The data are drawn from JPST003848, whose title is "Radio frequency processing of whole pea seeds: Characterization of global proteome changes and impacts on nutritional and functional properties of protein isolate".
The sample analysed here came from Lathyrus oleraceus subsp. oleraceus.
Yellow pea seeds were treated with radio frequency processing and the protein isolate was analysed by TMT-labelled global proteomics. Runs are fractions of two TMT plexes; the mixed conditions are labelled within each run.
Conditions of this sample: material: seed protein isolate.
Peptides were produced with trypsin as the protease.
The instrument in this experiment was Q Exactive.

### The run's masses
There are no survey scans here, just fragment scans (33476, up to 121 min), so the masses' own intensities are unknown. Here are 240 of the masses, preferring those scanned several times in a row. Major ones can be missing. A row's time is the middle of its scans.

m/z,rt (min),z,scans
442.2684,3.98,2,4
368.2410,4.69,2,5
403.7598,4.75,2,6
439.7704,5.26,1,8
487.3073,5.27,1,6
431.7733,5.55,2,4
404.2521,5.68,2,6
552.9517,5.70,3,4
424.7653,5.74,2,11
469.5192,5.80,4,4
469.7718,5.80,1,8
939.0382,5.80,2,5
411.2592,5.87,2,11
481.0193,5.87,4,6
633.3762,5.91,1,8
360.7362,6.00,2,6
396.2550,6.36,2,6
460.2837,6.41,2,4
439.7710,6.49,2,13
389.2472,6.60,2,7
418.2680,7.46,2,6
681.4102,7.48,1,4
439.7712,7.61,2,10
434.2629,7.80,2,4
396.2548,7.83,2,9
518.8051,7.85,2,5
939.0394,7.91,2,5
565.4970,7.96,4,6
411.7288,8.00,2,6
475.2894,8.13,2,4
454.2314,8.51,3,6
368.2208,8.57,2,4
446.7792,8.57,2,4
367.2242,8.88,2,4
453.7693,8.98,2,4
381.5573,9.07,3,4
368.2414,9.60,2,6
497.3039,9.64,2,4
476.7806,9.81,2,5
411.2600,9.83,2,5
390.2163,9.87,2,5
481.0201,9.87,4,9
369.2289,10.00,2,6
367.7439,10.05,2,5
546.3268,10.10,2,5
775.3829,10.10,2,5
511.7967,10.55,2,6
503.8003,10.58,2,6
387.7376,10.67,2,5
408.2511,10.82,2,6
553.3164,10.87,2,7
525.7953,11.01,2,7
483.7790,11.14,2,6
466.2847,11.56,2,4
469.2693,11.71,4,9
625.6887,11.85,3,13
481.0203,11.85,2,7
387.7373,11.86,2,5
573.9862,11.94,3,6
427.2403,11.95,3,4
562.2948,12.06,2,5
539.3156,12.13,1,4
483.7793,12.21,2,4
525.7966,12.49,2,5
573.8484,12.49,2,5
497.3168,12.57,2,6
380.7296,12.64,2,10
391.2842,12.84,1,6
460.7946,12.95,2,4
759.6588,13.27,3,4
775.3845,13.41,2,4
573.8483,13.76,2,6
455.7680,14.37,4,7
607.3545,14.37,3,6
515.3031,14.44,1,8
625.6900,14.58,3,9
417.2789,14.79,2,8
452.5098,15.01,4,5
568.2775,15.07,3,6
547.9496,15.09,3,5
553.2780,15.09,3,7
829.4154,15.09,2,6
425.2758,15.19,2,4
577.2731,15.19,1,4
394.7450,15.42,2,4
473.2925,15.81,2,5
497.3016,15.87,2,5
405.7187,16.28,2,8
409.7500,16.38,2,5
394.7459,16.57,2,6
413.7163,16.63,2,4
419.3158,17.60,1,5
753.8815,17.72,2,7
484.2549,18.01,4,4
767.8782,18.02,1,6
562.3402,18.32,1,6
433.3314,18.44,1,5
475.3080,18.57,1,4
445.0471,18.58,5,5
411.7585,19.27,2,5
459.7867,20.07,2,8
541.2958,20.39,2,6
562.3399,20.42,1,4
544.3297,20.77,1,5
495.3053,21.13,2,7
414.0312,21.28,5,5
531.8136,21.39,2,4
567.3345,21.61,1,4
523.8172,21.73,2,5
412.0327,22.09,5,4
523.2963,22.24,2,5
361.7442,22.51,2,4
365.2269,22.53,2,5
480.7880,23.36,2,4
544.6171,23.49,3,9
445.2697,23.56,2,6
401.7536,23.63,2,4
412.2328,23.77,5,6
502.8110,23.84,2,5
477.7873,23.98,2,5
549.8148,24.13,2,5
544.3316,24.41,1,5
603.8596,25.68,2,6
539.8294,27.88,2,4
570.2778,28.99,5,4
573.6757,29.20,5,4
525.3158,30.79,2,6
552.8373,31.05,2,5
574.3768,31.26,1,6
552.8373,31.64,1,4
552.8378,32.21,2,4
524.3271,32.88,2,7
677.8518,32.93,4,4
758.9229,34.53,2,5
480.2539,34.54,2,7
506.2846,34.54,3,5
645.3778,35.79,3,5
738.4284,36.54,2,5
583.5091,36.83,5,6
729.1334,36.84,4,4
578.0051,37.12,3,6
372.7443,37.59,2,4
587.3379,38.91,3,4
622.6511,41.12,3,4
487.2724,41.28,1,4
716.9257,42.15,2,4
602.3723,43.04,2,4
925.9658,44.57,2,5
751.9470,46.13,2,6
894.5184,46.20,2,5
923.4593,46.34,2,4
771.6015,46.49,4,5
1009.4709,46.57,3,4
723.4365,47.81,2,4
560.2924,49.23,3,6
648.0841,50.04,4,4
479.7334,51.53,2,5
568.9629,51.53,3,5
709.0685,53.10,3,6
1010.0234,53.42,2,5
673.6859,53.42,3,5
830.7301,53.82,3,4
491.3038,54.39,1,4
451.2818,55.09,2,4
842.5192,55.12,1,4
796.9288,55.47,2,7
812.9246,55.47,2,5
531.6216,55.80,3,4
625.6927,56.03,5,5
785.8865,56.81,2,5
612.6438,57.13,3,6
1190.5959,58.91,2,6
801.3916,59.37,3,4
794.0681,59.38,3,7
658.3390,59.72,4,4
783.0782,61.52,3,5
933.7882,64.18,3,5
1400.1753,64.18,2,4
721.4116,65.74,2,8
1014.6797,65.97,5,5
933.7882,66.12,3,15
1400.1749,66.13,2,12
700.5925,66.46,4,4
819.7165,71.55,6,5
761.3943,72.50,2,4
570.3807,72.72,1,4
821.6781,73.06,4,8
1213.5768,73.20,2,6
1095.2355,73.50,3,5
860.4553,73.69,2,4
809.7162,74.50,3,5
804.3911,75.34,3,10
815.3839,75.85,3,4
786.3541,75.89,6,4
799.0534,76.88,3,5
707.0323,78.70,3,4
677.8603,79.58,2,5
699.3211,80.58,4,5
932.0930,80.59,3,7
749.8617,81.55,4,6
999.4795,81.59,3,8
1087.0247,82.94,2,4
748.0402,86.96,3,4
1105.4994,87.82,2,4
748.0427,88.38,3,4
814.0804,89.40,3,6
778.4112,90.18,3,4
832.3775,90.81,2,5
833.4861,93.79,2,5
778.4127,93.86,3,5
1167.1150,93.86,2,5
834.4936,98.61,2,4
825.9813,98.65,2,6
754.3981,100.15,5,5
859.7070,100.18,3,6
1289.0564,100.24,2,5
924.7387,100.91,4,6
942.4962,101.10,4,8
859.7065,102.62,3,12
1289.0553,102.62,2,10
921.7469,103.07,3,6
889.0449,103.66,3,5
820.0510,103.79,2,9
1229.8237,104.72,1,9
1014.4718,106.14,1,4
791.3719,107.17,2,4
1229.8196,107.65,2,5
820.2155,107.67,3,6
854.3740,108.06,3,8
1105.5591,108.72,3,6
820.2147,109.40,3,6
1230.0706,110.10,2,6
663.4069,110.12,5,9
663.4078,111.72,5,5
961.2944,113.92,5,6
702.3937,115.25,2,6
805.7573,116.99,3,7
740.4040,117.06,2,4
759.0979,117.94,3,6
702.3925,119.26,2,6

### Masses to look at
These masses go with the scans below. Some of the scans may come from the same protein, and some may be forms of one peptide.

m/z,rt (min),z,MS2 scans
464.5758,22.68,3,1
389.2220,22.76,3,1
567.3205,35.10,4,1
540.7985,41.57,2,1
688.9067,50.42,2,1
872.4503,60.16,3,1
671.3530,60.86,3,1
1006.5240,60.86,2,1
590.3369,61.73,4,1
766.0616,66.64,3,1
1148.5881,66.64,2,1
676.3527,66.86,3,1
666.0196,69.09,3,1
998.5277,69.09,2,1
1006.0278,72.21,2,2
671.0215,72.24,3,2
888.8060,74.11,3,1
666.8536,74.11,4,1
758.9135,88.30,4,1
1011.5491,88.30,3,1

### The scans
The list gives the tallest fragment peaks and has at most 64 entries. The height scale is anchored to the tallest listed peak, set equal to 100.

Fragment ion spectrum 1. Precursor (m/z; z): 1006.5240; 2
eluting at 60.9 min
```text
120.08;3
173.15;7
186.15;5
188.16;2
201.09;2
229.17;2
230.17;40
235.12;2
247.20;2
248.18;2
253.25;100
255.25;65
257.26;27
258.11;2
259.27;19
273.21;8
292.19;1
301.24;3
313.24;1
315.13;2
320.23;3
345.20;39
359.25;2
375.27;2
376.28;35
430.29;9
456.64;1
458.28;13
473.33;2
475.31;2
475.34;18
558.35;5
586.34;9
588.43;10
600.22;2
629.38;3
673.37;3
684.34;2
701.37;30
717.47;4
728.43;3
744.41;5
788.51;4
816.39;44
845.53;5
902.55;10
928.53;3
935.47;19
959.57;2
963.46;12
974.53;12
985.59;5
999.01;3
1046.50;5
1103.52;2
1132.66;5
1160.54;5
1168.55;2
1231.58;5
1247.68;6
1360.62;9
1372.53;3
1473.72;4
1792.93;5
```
Fragment annotation: {"120.08": "imm. F", "230.17": "whole tag", "258.11": "int GAE", "315.13": "int GGAE", "345.20": "b1", "359.25": "y1-NH3", "376.28": "y1", "430.29": "a2", "458.28": "b2", "475.34": "y2", "558.35": "a3", "586.34": "b3", "588.43": "y3", "673.37": "a4", "684.34": "b4-NH3", "701.37": "b4", "717.47": "y4", "788.51": "y5", "816.39": "b5", "845.53": "y6", "902.55": "y7", "935.47": "a6", "963.46": "b6", "974.53": "prec-CH4SO^2+", "985.59": "y8-CH4SO", "1046.50": "b7-CH4SO", "1103.52": "b8-CH4SO", "1132.66": "y9-CH4SO", "1160.54": "b9-CH4SO", "1231.58": "b10-CH4SO", "1247.68": "y10-CH4SO", "1360.62": "b11-CH4SO"}
Sequences that fit:
- (+229.16)-DLQDDFM(+15.99)GGAEIVK(+229.16) 99%

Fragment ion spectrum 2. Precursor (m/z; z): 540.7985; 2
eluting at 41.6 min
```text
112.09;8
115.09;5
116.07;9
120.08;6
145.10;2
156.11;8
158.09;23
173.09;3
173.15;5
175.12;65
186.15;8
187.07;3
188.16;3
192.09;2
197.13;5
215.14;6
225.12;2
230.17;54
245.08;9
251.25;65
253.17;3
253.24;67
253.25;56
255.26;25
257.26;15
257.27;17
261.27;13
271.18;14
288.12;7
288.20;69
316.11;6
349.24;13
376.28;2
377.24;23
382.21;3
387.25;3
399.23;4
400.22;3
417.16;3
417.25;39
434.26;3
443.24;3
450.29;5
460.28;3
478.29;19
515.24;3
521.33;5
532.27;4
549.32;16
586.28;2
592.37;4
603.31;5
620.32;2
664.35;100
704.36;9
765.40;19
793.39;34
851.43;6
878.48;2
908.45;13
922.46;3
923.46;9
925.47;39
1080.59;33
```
Fragment annotation: {"112.09": "imm. R-NH3", "120.08": "imm. F", "145.10": "int TA-CO", "158.09": "y1-NH3", "173.09": "int TA", "175.12": "y1", "187.07": "int AD", "230.17": "whole tag", "245.08": "int DE", "271.18": "y2-NH3", "288.12": "int TAD", "288.20": "y2", "316.11": "int ADE", "349.24": "a1", "377.24": "b1", "399.23": "y3-H2O", "400.22": "y3-NH3", "417.16": "int TADE", "417.25": "y3", "450.29": "a2", "460.28": "b2-H2O", "478.29": "b2", "515.24": "y4-NH3", "521.33": "a3", "532.27": "y4", "549.32": "b3", "586.28": "y5-NH3", "603.31": "y5", "664.35": "b4", "704.36": "y6", "765.40": "a5", "793.39": "b5", "1080.59": "prec"}
Sequences that fit:
- (+229.16)-FTADELR 99%

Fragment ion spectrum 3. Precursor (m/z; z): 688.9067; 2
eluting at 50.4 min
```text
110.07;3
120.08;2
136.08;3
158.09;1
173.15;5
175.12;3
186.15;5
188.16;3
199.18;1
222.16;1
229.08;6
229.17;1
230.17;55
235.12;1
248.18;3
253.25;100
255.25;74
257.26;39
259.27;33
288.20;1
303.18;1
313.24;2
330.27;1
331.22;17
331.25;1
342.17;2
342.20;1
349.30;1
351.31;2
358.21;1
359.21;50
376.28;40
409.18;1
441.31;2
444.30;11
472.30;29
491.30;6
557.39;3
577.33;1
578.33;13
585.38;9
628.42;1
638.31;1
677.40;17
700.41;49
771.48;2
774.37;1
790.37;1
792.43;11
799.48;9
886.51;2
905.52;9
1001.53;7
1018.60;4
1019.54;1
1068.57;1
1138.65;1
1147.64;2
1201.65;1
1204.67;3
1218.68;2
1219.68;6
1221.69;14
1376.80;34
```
Fragment annotation: {"230.17": "whole tag", "331.22": "a1", "342.20": "int IID", "359.21": "b1", "376.28": "y1", "444.30": "a2", "472.30": "b2", "491.30": "y2", "557.39": "a3", "578.33": "y3", "585.38": "b3", "677.40": "y4", "700.41": "b4", "771.48": "a5", "792.43": "y5", "799.48": "b5", "886.51": "b6", "905.52": "y6", "1001.53": "b7", "1018.60": "y7", "1376.80": "prec"}
Sequences that fit:
- (+229.16)-EIIDVSDK(+229.16) 99%

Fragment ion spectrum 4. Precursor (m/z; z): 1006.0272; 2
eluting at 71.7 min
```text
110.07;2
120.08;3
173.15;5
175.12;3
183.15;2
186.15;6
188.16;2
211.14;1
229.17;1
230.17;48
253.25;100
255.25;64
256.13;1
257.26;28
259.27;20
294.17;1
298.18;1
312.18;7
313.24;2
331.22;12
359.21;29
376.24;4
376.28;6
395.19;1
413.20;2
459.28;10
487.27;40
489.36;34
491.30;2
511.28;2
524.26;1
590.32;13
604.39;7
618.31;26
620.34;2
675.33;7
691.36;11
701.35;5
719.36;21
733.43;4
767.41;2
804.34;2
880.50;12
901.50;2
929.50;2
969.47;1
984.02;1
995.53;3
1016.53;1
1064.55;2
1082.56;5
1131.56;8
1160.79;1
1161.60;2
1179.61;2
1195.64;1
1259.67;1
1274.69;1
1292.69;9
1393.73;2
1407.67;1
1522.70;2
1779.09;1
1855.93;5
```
Fragment annotation: {"120.08": "imm. F", "183.15": "int PL-CO", "211.14": "int PL", "230.17": "whole tag", "298.18": "int PLS", "331.22": "a1", "359.21": "b1", "413.20": "int PLSD", "459.28": "a2", "487.27": "b2", "489.36": "y2", "590.32": "a3", "604.39": "y3", "618.31": "b3", "691.36": "a4", "701.35": "b4-H2O", "719.36": "b4", "733.43": "y4", "880.50": "y5", "901.50": "a6", "929.50": "b6", "995.53": "y6", "1016.53": "b7", "1064.55": "y7-H2O", "1082.56": "y7", "1131.56": "b8", "1195.64": "y8", "1274.69": "y9-H2O", "1292.69": "y9", "1393.73": "y10", "1407.67": "b10", "1522.70": "b11"}
Sequences that fit:
- (+229.16)-EQMTPLSDFEDK(+229.16)I 50%
- (+229.16)-EQMTPLSDFEDK(+229.16)L 50%
These differ only by I and L, which have the same mass.

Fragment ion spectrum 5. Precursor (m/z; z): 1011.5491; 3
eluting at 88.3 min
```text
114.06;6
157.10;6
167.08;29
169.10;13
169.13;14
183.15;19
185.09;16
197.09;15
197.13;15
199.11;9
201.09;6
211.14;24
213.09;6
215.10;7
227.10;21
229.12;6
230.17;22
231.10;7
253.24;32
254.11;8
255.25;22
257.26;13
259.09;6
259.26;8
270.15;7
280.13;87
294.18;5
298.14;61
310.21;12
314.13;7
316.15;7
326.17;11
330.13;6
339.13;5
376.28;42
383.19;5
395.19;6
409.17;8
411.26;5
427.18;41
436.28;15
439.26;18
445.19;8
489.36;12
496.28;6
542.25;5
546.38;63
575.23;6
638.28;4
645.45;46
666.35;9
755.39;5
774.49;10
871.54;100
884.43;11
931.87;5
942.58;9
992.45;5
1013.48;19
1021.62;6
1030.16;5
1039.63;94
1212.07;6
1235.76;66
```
Fragment annotation: {"114.06": "b1", "157.10": "int VG", "169.10": "int PA", "169.13": "int VP-CO", "183.15": "int PL-CO", "197.09": "b2-H2O", "197.13": "int VP", "199.11": "int EP-CO", "201.09": "int AE", "211.14": "int PL", "213.09": "int TE-H2O", "215.10": "b2", "227.10": "int EP", "229.12": "int VE", "230.17": "whole tag", "231.10": "int TE", "259.09": "int EE", "294.18": "int PVP", "298.14": "b3-H2O", "310.21": "int PLV", "316.15": "b3", "326.17": "int PEV", "330.13": "int AEE", "376.28": "y1", "383.19": "int PEVG", "395.19": "int PAPE", "427.18": "b4-H2O", "436.28": "y6^2+", "439.26": "int EPLV", "445.19": "b4", "489.36": "y2", "496.28": "int PLVEG", "542.25": "b5", "546.38": "y3", "645.45": "y4", "774.49": "y5", "871.54": "y6", "942.58": "y7", "1021.62": "y8-H2O", "1039.63": "y8", "1235.76": "y10"}
Sequences that fit:
- (+42.01)-ATTEPLVEGSTAEEVAAVPVPAPEVGLK(+229.16) 99%

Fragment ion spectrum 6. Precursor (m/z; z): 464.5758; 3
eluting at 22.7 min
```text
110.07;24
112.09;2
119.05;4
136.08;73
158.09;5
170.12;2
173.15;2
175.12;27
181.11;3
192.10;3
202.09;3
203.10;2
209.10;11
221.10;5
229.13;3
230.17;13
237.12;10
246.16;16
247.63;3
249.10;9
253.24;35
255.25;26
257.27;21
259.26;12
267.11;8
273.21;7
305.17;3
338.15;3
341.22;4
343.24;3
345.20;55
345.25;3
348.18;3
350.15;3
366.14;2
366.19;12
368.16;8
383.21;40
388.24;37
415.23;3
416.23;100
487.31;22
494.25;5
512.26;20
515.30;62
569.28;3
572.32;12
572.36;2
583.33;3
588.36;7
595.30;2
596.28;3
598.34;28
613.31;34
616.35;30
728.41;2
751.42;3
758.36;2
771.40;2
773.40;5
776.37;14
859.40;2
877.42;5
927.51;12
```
Fragment annotation: {"110.07": "imm. H", "112.09": "imm. R-NH3", "136.08": "imm. Y", "158.09": "y1-NH3", "175.12": "y1", "181.11": "int HA-CO", "209.10": "int HA", "229.13": "y2-NH3", "230.17": "whole tag", "246.16": "y2", "247.63": "y4-H2O^2+", "249.10": "int EH-H2O", "267.11": "int EH", "338.15": "int EHA", "345.20": "b1", "350.15": "int TEH-H2O", "366.19": "y3-NH3", "368.16": "int TEH", "383.21": "y3", "388.24": "a2", "416.23": "b2", "487.31": "a3", "494.25": "y4-H2O", "512.26": "y4", "515.30": "b3", "588.36": "a4", "595.30": "y5-H2O", "596.28": "y5-NH3", "598.34": "b4-H2O", "613.31": "y5", "616.35": "b4", "758.36": "y6-H2O", "776.37": "y6", "859.40": "y7-H2O", "877.42": "y7"}
Sequences that fit:
- (+229.16)-DAVTYTEHAR 99%

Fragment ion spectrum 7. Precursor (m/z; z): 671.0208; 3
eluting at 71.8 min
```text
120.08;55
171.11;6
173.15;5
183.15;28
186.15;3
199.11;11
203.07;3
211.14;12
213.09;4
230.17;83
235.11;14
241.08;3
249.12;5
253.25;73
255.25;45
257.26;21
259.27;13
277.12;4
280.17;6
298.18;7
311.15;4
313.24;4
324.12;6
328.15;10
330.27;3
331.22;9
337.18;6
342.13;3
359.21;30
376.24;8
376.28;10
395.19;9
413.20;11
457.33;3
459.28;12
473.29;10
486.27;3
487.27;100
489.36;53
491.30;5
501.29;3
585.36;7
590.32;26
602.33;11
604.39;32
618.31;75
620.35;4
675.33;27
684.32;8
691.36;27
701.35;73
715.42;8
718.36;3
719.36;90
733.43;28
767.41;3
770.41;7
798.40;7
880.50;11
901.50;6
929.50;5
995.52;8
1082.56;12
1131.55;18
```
Fragment annotation: {"120.08": "imm. F", "171.11": "int TP-CO", "183.15": "int PL-CO", "199.11": "int TP", "203.07": "int SD", "211.14": "int PL", "230.17": "whole tag", "249.12": "int FE-CO", "277.12": "int FE", "280.17": "int PLS-H2O", "298.18": "int PLS", "331.22": "a1", "359.21": "b1", "413.20": "int PLSD", "459.28": "a2", "473.29": "int DK(+229.16)", "487.27": "b2", "489.36": "y2", "590.32": "a3", "602.33": "int EDK(+229.16)", "604.39": "y3", "618.31": "b3", "691.36": "a4", "701.35": "b4-H2O", "715.42": "y4-H2O", "719.36": "b4", "733.43": "y4", "798.40": "b5-H2O", "880.50": "y5", "901.50": "a6", "929.50": "b6", "995.52": "y6", "1082.56": "y7", "1131.55": "b8"}
Sequences that fit:
- (+229.16)-EQMTPLSDFEDK(+229.16)I 50%
- (+229.16)-EQMTPLSDFEDK(+229.16)L 50%
These differ only by I and L, which have the same mass.

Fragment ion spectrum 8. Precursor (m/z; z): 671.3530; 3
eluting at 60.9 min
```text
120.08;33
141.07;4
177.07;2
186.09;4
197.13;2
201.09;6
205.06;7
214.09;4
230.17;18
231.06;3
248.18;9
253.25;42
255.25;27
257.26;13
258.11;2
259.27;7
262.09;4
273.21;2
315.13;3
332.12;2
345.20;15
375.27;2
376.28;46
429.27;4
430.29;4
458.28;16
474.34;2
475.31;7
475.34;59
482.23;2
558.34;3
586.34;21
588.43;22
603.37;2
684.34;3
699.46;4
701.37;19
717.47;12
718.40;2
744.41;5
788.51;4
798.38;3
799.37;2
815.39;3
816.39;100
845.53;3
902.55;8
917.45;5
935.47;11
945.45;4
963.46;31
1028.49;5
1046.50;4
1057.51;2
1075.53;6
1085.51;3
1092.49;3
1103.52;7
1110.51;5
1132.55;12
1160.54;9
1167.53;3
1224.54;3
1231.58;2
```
Same neutral mass as scan 1, in a different charge state and at about the same time. The peaks in common include that scan's b6, y1, y2, y3, y4, y5, y6 and y7.
Fragment annotation: {"120.08": "imm. F", "177.07": "int M(+15.99)G-CO", "186.09": "int GGA", "201.09": "int AE", "205.06": "int M(+15.99)G", "230.17": "whole tag", "231.06": "int DD", "258.11": "int GAE", "262.09": "int M(+15.99)GG", "315.13": "int GGAE", "345.20": "b1", "376.28": "y1", "430.29": "a2", "458.28": "b2", "475.34": "y2", "558.34": "a3", "586.34": "b3", "588.43": "y3", "684.34": "b4-NH3", "699.46": "y4-H2O", "701.37": "b4", "717.47": "y4", "788.51": "y5", "798.38": "b5-H2O", "799.37": "b5-NH3", "816.39": "b5", "845.53": "y6", "902.55": "y7", "935.47": "a6", "945.45": "b6-H2O", "963.46": "b6", "1046.50": "b7-CH4SO", "1092.49": "b7-H2O", "1103.52": "b8-CH4SO", "1110.51": "b7", "1160.54": "b9-CH4SO", "1167.53": "b8", "1224.54": "b9", "1231.58": "b10-CH4SO"}
Sequences that fit:
- (+229.16)-DLQDDFM(+15.99)GGAEIVK(+229.16) 99%

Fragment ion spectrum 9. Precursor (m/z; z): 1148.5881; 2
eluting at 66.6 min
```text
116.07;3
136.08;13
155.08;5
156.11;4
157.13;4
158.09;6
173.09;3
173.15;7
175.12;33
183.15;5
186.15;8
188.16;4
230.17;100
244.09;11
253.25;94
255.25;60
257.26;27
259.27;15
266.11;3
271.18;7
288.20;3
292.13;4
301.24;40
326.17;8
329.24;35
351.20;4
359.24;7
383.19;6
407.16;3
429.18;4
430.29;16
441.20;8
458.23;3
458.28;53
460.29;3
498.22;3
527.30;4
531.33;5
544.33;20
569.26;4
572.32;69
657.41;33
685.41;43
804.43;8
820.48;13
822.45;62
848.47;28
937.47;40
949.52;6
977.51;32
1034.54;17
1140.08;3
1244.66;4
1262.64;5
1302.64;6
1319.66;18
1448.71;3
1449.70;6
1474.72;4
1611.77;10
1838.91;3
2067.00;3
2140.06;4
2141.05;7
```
Fragment annotation: {"136.08": "imm. Y", "155.08": "int GP", "158.09": "y1-NH3", "173.09": "int AT", "175.12": "y1", "230.17": "whole tag", "244.09": "int EN", "271.18": "y2-NH3", "288.20": "y2", "292.13": "int QY", "301.24": "a1", "326.17": "int PLD", "329.24": "b1", "359.24": "y3", "383.19": "int GPLD", "407.16": "int DQY", "430.29": "a2", "441.20": "int PLDD", "458.28": "b2", "460.29": "y4", "531.33": "y5", "544.33": "a3", "569.26": "int PLDDQ", "572.32": "b3", "657.41": "a4", "685.41": "b4", "804.43": "y7-H2O", "820.48": "a5", "822.45": "y7", "848.47": "b5", "937.47": "y8", "949.52": "a6", "977.51": "b6", "1034.54": "b7", "1140.08": "prec-NH3^2+", "1244.66": "b9", "1262.64": "y11", "1302.64": "y12-NH3", "1319.66": "y12", "1448.71": "y13", "1474.72": "b11", "1611.77": "y14", "1838.91": "y16"}
Sequences that fit:
- (+229.16)-VENLYEGPLDDQYATAIR 99%

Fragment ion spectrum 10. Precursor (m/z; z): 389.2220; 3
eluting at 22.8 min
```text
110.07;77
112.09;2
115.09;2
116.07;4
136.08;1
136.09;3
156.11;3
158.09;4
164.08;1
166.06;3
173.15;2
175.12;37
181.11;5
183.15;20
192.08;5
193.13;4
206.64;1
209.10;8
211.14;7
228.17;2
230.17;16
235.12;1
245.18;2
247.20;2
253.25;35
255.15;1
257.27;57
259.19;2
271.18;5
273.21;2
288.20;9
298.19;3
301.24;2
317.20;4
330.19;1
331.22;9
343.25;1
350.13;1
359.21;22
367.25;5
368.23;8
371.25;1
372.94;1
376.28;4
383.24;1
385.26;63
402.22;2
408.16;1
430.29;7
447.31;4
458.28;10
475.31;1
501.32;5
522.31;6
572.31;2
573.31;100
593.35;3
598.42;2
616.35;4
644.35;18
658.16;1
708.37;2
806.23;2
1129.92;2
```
Fragment annotation: {"110.07": "imm. H", "112.09": "imm. R-NH3", "158.09": "y1-NH3", "175.12": "y1", "181.11": "int AH-CO", "183.15": "int PI-CO", "193.13": "y3^2+", "209.10": "int AH", "211.14": "int PI", "230.17": "whole tag", "235.12": "int HP", "271.18": "y2-NH3", "288.20": "y2", "331.22": "a1", "359.21": "b1", "367.25": "y3-H2O", "368.23": "y3-NH3", "385.26": "y3", "430.29": "a2", "458.28": "b2", "522.31": "y4", "573.31": "b3", "593.35": "y5", "616.35": "a4", "644.35": "b4"}
Sequences that fit:
- (+229.16)-EVDAHPIR 99%

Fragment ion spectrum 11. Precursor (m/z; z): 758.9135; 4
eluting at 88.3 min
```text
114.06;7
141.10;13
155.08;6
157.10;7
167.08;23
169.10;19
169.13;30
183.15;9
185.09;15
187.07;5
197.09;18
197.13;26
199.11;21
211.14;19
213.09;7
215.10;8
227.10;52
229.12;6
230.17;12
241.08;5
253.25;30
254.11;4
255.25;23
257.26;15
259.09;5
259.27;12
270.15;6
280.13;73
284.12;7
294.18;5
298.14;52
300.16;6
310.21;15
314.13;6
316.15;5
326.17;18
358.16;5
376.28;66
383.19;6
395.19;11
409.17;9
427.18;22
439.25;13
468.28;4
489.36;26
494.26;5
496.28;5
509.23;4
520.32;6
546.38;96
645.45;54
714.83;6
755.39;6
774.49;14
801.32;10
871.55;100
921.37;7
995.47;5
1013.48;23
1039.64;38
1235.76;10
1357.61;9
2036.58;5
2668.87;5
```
The same neutral mass as scan 5, in a different charge state and at about the same time. Recurring here: that scan's y1, y2, y3, y4, y5, y6, y8 and y10.
Fragment annotation: {"114.06": "b1", "141.10": "int PA-CO", "157.10": "int VG", "169.10": "int PA", "169.13": "int VP-CO", "183.15": "int PL-CO", "187.07": "int EG", "197.09": "b2-H2O", "197.13": "int VP", "199.11": "int EP-CO", "211.14": "int PL", "215.10": "b2", "227.10": "int EP", "229.12": "int VE", "230.17": "whole tag", "241.08": "int EE-H2O", "259.09": "int EE", "294.18": "int PVP", "298.14": "b3-H2O", "300.16": "int EVA", "310.21": "int PLV", "316.15": "b3", "326.17": "int PEV", "358.16": "int EEV", "376.28": "y1", "383.19": "int PEVG", "395.19": "int PAPE", "427.18": "b4-H2O", "439.25": "int EPLV", "489.36": "y2", "494.26": "int PAPEV", "496.28": "int PLVEG", "520.32": "y8^2+", "546.38": "y3", "645.45": "y4", "774.49": "y5", "871.55": "y6", "1039.64": "y8", "1235.76": "y10"}
Sequences that fit:
- (+42.01)-ATTEPLVEGSTAEEVAAVPVPAPEVGLK(+229.16) 90%

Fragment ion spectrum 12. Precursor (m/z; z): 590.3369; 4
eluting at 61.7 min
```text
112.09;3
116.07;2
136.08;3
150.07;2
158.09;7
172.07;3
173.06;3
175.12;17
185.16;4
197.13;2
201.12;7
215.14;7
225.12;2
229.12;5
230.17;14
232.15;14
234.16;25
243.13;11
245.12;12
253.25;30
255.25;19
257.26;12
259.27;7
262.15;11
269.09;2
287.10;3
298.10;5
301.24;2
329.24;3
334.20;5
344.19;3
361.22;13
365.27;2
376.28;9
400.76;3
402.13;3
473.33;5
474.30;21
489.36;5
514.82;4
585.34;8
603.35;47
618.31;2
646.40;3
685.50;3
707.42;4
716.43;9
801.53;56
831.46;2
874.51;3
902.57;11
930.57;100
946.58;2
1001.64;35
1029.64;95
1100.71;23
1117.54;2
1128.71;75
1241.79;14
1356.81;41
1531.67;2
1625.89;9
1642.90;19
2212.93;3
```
Fragment annotation: {"112.09": "imm. R-NH3", "158.09": "y1-NH3", "172.07": "int GN", "173.06": "int DG", "175.12": "y1", "201.12": "int EV-CO", "215.14": "int IE-CO", "225.12": "int IE-H2O", "229.12": "int EV", "230.17": "whole tag", "243.13": "int IE", "245.12": "y2-NH3", "262.15": "y2", "287.10": "int DGN", "301.24": "a1", "329.24": "b1", "344.19": "y3-NH3", "361.22": "y3", "402.13": "int DGND", "474.30": "y4", "585.34": "y5-H2O", "603.35": "y5", "707.42": "b9^2+", "716.43": "y6", "801.53": "b3", "831.46": "y7", "902.57": "a4", "930.57": "b4", "1001.64": "a5", "1029.64": "b5", "1100.71": "a6", "1117.54": "y10", "1128.71": "b6", "1241.79": "b7", "1356.81": "b8", "1625.89": "b11-NH3", "1642.90": "b11"}
Sequences that fit:
- (+229.16)-VK(+229.16)DEVVLDGNDIELVSR 99%

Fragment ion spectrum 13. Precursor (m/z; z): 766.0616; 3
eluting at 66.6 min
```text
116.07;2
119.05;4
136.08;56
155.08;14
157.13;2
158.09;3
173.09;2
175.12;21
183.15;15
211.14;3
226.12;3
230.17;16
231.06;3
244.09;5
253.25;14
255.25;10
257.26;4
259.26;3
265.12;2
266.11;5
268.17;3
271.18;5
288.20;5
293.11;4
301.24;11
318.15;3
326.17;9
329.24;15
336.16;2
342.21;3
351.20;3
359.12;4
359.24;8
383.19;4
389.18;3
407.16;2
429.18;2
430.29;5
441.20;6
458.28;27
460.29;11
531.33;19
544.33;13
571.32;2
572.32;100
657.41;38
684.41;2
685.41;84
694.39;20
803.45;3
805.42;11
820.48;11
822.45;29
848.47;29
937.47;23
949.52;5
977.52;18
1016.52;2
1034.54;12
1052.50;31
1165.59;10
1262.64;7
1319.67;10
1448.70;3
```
Same neutral mass as scan 9, in a different charge state and at about the same time. Recurring here: scan 9's y3, y4, y5, y7, y8, y11, y12 and y13.
Fragment annotation: {"136.08": "imm. Y", "155.08": "int GP", "158.09": "y1-NH3", "173.09": "int AT", "175.12": "y1", "183.15": "int PL-CO", "211.14": "int PL", "230.17": "whole tag", "231.06": "int DD", "244.09": "int EN", "265.12": "int YE-CO", "268.17": "int GPL", "271.18": "y2-NH3", "288.20": "y2", "293.11": "int YE", "301.24": "a1", "318.15": "int YAT-H2O", "326.17": "int PLD", "329.24": "b1", "336.16": "int YAT", "342.21": "y3-NH3", "359.12": "int DDQ", "359.24": "y3", "383.19": "int GPLD", "407.16": "int DQY", "430.29": "a2", "441.20": "int PLDD", "458.28": "b2", "460.29": "y4", "531.33": "y5", "544.33": "a3", "572.32": "b3", "657.41": "a4", "685.41": "b4", "694.39": "y6", "805.42": "y7-NH3", "820.48": "a5", "822.45": "y7", "848.47": "b5", "937.47": "y8", "949.52": "a6", "977.52": "b6", "1016.52": "b7-H2O", "1034.54": "b7", "1052.50": "y9", "1165.59": "y10", "1262.64": "y11", "1319.67": "y12", "1448.70": "y13"}
Sequences that fit:
- (+229.16)-VENLYEGPLDDQYATAIR 99%

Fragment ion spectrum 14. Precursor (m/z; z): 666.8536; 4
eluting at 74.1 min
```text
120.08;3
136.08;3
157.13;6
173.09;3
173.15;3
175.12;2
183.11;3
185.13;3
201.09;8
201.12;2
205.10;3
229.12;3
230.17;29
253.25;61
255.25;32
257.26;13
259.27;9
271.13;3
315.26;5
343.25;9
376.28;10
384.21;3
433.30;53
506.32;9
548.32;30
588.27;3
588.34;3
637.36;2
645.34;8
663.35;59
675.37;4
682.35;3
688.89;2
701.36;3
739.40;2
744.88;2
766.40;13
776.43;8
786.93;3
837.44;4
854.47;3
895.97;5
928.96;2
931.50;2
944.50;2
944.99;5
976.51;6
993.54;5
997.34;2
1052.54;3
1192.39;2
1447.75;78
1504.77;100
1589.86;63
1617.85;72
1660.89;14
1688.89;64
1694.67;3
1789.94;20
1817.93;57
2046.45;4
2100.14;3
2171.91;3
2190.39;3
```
Fragment annotation: {"136.08": "imm. Y", "157.13": "int LA-CO", "173.09": "int EA-CO", "185.13": "int LA", "201.09": "int EA", "201.12": "int ID-CO", "229.12": "int ID", "230.17": "whole tag", "315.26": "a1", "343.25": "b1", "376.28": "y1", "433.30": "y2", "506.32": "b2", "548.32": "y3", "637.36": "b3", "645.34": "y4-H2O", "663.35": "y4", "766.40": "b4", "776.43": "y5", "837.44": "b5", "944.99": "b15^2+", "976.51": "y7", "993.54": "b6", "1447.75": "b10", "1504.77": "b11", "1589.86": "a12", "1617.85": "b12", "1660.89": "a13", "1688.89": "b13", "1789.94": "a14", "1817.93": "b14"}
Sequences that fit:
- (+229.16)-LYMEARPLEDGLAEAIDDGK(+229.16) 99%

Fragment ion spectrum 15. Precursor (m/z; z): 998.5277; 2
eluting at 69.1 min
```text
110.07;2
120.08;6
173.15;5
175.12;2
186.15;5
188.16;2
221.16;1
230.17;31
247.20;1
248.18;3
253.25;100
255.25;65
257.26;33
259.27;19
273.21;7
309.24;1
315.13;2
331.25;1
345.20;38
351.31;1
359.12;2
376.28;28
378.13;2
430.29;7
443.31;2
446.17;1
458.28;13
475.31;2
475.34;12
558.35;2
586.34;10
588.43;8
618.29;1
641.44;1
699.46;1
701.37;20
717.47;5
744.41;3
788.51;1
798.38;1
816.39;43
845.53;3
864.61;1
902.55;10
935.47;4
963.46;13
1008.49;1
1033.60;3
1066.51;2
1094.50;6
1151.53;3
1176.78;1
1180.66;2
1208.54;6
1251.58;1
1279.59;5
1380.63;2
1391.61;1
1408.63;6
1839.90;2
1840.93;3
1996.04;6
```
Against scan 1, the neutral mass is about 15.99 Da lighter. Shared peaks include that scan's b6, y1, y2, y3, y4, y5, y6 and y7.
Fragment annotation: {"120.08": "imm. F", "230.17": "whole tag", "315.13": "int GGAE", "345.20": "b1", "359.12": "int QDD", "376.28": "y1", "378.13": "int DDF", "430.29": "a2", "458.28": "b2", "475.34": "y2", "558.35": "a3", "586.34": "b3", "588.43": "y3", "699.46": "y4-H2O", "701.37": "b4", "717.47": "y4", "788.51": "y5", "798.38": "b5-H2O", "816.39": "b5", "845.53": "y6", "902.55": "y7", "935.47": "a6", "963.46": "b6", "1033.60": "y8", "1066.51": "a7", "1094.50": "b7", "1151.53": "b8", "1180.66": "y9", "1208.54": "b9", "1251.58": "a10", "1279.59": "b10", "1380.63": "a11", "1391.61": "b11-NH3", "1408.63": "b11", "1996.04": "prec"}
Sequences that fit:
- (+229.16)-DLQDDFMGGAEIVK(+229.16) 99%

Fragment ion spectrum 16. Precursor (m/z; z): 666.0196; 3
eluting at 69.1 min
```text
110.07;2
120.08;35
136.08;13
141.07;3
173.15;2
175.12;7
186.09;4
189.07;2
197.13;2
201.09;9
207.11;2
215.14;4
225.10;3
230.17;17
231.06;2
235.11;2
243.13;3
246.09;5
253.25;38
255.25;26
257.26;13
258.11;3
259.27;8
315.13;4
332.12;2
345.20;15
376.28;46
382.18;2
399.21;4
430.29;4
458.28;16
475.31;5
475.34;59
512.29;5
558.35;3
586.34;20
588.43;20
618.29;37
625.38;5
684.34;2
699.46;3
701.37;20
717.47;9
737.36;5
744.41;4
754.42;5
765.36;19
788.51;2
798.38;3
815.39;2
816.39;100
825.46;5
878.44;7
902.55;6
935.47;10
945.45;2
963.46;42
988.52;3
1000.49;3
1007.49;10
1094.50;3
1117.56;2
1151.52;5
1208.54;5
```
The same neutral mass as scan 15, in a different charge state and at about the same time. Shared peaks include scan 15's b8, b9, y1, y2, y3, y4, y5 and y7.
Fragment annotation: {"120.08": "imm. F", "186.09": "int GGA", "189.07": "int MG", "201.09": "int AE", "215.14": "int EI-CO", "230.17": "whole tag", "231.06": "int DD", "243.13": "int EI", "246.09": "int MGG", "258.11": "int GAE", "315.13": "int GGAE", "345.20": "b1", "376.28": "y1", "430.29": "a2", "458.28": "b2", "475.34": "y2", "558.35": "a3", "586.34": "b3", "588.43": "y3", "684.34": "b4-NH3", "699.46": "y4-H2O", "701.37": "b4", "717.47": "y4", "788.51": "y5", "798.38": "b5-H2O", "816.39": "b5", "902.55": "y7", "935.47": "a6", "945.45": "b6-H2O", "963.46": "b6", "1094.50": "b7", "1151.52": "b8", "1208.54": "b9"}
Sequences that fit:
- (+229.16)-DLQDDFMGGAEIVK(+229.16) 99%

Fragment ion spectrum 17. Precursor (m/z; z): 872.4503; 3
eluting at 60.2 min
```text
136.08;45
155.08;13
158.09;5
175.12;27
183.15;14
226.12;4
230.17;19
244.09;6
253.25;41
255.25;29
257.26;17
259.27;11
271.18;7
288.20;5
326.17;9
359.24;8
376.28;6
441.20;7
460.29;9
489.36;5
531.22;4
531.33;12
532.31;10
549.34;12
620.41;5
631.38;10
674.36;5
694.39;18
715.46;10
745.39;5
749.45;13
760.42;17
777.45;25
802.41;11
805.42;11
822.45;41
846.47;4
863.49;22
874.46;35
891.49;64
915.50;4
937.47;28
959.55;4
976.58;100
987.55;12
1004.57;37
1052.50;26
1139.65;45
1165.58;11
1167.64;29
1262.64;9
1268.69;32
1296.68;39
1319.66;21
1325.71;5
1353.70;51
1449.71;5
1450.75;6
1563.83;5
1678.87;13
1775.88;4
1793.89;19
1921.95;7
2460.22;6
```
Relative to scan 13, the neutral mass is about 319.17 Da heavier. Shared peaks include that scan's y5, y6, y7, y8, y9, y10, y11 and y12. Moved by the same mass: scan 13's b2 to 777.45 (b4 here), b3 to 891.49 (b5 here), b4 to 1004.57 (b6 here), b5 to 1167.64 (b7 here), b6 to 1296.68 (b8 here).
Fragment annotation: {"136.08": "imm. Y", "155.08": "int GP", "158.09": "y1-NH3", "175.12": "y1", "230.17": "whole tag", "244.09": "int EN", "271.18": "y2-NH3", "288.20": "y2", "326.17": "int PLD", "359.24": "y3", "441.20": "int PLDD", "460.29": "y4", "531.33": "y5", "532.31": "b2-NH3", "549.34": "b2", "620.41": "a3", "631.38": "b3-NH3", "694.39": "y6", "749.45": "a4", "760.42": "b4-NH3", "777.45": "b4", "805.42": "y7-NH3", "822.45": "y7", "863.49": "a5", "874.46": "b5-NH3", "891.49": "b5", "937.47": "y8", "976.58": "a6", "987.55": "b6-NH3", "1004.57": "b6", "1052.50": "y9", "1139.65": "a7", "1165.58": "y10", "1167.64": "b7", "1262.64": "y11", "1268.69": "a8", "1296.68": "b8", "1319.66": "y12", "1325.71": "a9", "1353.70": "b9", "1450.75": "b10", "1563.83": "b11", "1678.87": "b12", "1775.88": "b13-H2O", "1793.89": "b13", "1921.95": "b14"}
Sequences that fit:
- (+229.16)-YRVENLYEGPLDDQYATAIR 99%

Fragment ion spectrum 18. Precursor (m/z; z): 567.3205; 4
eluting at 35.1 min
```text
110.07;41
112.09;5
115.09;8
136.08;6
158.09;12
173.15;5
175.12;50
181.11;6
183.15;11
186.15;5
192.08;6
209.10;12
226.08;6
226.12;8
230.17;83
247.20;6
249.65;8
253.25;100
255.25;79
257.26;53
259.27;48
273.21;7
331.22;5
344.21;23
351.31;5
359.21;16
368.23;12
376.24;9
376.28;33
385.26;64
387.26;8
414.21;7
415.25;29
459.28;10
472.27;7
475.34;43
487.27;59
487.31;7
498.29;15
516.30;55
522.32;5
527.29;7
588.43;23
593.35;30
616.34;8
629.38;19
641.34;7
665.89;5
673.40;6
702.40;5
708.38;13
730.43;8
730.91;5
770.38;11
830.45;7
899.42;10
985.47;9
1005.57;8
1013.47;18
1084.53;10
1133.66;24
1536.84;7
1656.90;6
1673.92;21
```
Relative to scan 10, the neutral mass is about 1100.61 Da heavier. The peaks in common include that scan's y1, y3, y4 and y5. Shifted by that mass: that scan's b3 to 1673.92 (b11 here).
Fragment annotation: {"110.07": "imm. H", "112.09": "imm. R-NH3", "158.09": "y1-NH3", "175.12": "y1", "230.17": "whole tag", "344.21": "b1", "368.23": "y3-NH3", "385.26": "y3", "387.26": "a2", "415.25": "b2", "498.29": "b3-H2O", "516.30": "b3", "522.32": "y4", "593.35": "y5", "629.38": "b4", "665.89": "b8^2+", "702.40": "int TNEK(+229.16)", "708.38": "y6", "730.43": "b5", "1536.84": "y11", "1656.90": "b11-NH3", "1673.92": "b11"}
Sequences that fit:
- (+229.16)-NATLTNEK(+229.16)EVDAHPIR 99%

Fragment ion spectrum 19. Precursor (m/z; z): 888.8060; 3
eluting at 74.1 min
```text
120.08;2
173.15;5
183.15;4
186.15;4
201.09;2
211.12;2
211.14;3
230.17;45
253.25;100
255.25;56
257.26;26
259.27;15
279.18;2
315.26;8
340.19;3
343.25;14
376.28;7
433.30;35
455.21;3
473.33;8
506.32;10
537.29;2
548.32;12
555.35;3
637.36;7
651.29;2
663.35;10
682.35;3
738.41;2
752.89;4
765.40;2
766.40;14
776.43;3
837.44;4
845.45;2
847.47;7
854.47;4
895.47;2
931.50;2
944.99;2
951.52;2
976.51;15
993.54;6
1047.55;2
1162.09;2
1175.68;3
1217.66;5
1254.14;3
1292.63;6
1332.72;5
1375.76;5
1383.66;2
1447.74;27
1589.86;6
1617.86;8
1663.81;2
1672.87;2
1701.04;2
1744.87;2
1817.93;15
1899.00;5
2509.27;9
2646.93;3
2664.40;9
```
The same neutral mass as scan 14, in a different charge state and at about the same time. Recurring here: scan 14's b14, b15^2+, y1, y2, y3, y4, y5 and y7.
Fragment annotation: {"230.17": "whole tag", "315.26": "a1", "340.19": "int PLE", "343.25": "b1", "376.28": "y1", "433.30": "y2", "455.21": "int PLED", "506.32": "b2", "537.29": "b7-NH3^2+", "548.32": "y3", "637.36": "b3", "663.35": "y4", "738.41": "a4", "752.89": "b11^2+", "766.40": "b4", "776.43": "y5", "837.44": "b5", "847.47": "y6", "944.99": "b15^2+", "976.51": "y7", "993.54": "b6", "1047.55": "y8", "1217.66": "y10", "1332.72": "b9", "1447.74": "b10", "1589.86": "a12", "1617.86": "b12", "1817.93": "b14", "1899.00": "y16", "2664.40": "prec"}
Sequences that fit:
- (+229.16)-LYMEARPLEDGLAEAIDDGK(+229.16) 99%

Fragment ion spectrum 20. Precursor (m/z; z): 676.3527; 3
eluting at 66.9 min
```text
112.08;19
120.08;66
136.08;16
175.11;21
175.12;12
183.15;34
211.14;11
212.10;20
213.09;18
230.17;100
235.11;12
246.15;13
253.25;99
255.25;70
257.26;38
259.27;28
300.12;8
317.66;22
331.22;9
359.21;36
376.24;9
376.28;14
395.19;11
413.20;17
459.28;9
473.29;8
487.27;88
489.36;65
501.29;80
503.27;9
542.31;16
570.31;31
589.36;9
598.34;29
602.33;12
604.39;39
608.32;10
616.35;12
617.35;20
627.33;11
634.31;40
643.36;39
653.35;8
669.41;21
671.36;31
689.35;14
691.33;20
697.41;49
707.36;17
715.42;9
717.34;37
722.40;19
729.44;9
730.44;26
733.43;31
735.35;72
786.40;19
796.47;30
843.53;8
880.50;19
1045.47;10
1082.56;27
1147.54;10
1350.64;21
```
Fragment annotation: {"120.08": "imm. F", "230.17": "whole tag", "331.22": "a1", "359.21": "b1", "413.20": "int PLSD", "459.28": "a2", "487.27": "b2", "489.36": "y2", "570.31": "b3-CH4SO", "602.33": "int EDK(+229.16)", "604.39": "y3", "634.31": "b3", "671.36": "b4-CH4SO", "707.36": "a4", "715.42": "y4-H2O", "717.34": "b4-H2O", "733.43": "y4", "735.35": "b4", "880.50": "y5", "1082.56": "y7", "1147.54": "b8"}
Sequences that fit:
- (+229.16)-EQM(+15.99)TPLSDFEDK(+229.16)I 50%
- (+229.16)-EQM(+15.99)TPLSDFEDK(+229.16)L 50%
These differ only by I and L, which have the same mass.

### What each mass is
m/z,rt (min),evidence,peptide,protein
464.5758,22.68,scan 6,(+229.16)-DAVTYTEHAR,Histone H4 (P62788)
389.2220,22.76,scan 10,(+229.16)-EVDAHPIR,Pre-tRNA nuclear export protein (A0A9D5BB72)
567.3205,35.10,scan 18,(+229.16)-NATLTNEK(+229.16)EVDAHPIR,Pre-tRNA nuclear export protein (A0A9D5BB72)
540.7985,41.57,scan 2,(+229.16)-FTADELR,Pre-tRNA nuclear export protein (A0A9D5BB72)
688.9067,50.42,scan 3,(+229.16)-EIIDVSDK(+229.16),eIF4Eiso
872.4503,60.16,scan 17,(+229.16)-YRVENLYEGPLDDQYATAIR,Pre-tRNA nuclear export protein (A0A9D5BB72)
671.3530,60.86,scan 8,(+229.16)-DLQDDFM(+15.99)GGAEIVK(+229.16),Pre-tRNA nuclear export protein (A0A9D5BB72)
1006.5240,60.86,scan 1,(+229.16)-DLQDDFM(+15.99)GGAEIVK(+229.16),Pre-tRNA nuclear export protein (A0A9D5BB72)
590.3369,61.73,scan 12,(+229.16)-VK(+229.16)DEVVLDGNDIELVSR,RPL9
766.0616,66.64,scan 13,(+229.16)-VENLYEGPLDDQYATAIR,Pre-tRNA nuclear export protein (A0A9D5BB72)
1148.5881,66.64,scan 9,(+229.16)-VENLYEGPLDDQYATAIR,Pre-tRNA nuclear export protein (A0A9D5BB72)
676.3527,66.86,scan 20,(+229.16)-EQM(+15.99)TPLSDFEDK(+229.16)I (I or L uncertain),Pre-tRNA nuclear export protein (A0A9D5BB72)
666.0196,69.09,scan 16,(+229.16)-DLQDDFMGGAEIVK(+229.16),Pre-tRNA nuclear export protein (A0A9D5BB72)
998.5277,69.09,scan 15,(+229.16)-DLQDDFMGGAEIVK(+229.16),Pre-tRNA nuclear export protein (A0A9D5BB72)
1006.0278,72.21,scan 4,(+229.16)-EQMTPLSDFEDK(+229.16)I (I or L uncertain),Pre-tRNA nuclear export protein (A0A9D5BB72)
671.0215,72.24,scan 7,(+229.16)-EQMTPLSDFEDK(+229.16)I (I or L uncertain),Pre-tRNA nuclear export protein (A0A9D5BB72)
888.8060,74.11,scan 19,(+229.16)-LYMEARPLEDGLAEAIDDGK(+229.16),Pre-tRNA nuclear export protein (A0A9D5BB72)
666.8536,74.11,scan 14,(+229.16)-LYMEARPLEDGLAEAIDDGK(+229.16),Pre-tRNA nuclear export protein (A0A9D5BB72)
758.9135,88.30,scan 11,(+42.01)-ATTEPLVEGSTAEEVAAVPVPAPEVGLK(+229.16),eIF4Eiso
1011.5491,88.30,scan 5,(+42.01)-ATTEPLVEGSTAEEVAAVPVPAPEVGLK(+229.16),eIF4Eiso

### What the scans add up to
- Scans 1, 2, 4, 7, 8, 9, 10, 13, 14, 15, 16, 17, 18, 19 and 20: 8 peptides of Pre-tRNA nuclear export protein (KIW84_010203, A0A9D5BB72). These scans cover residues 63-69, 408-427, 523-538, 603-616, 646-665 and 890-902 of its 902 residues.
- Scans 3, 5 and 11: 2 peptides of Eukaryotic translation initiation factor isoform 4E (eIF4Eiso, A0EXV1). These scans cover residues 2-29 and 177-184 of its 204 residues.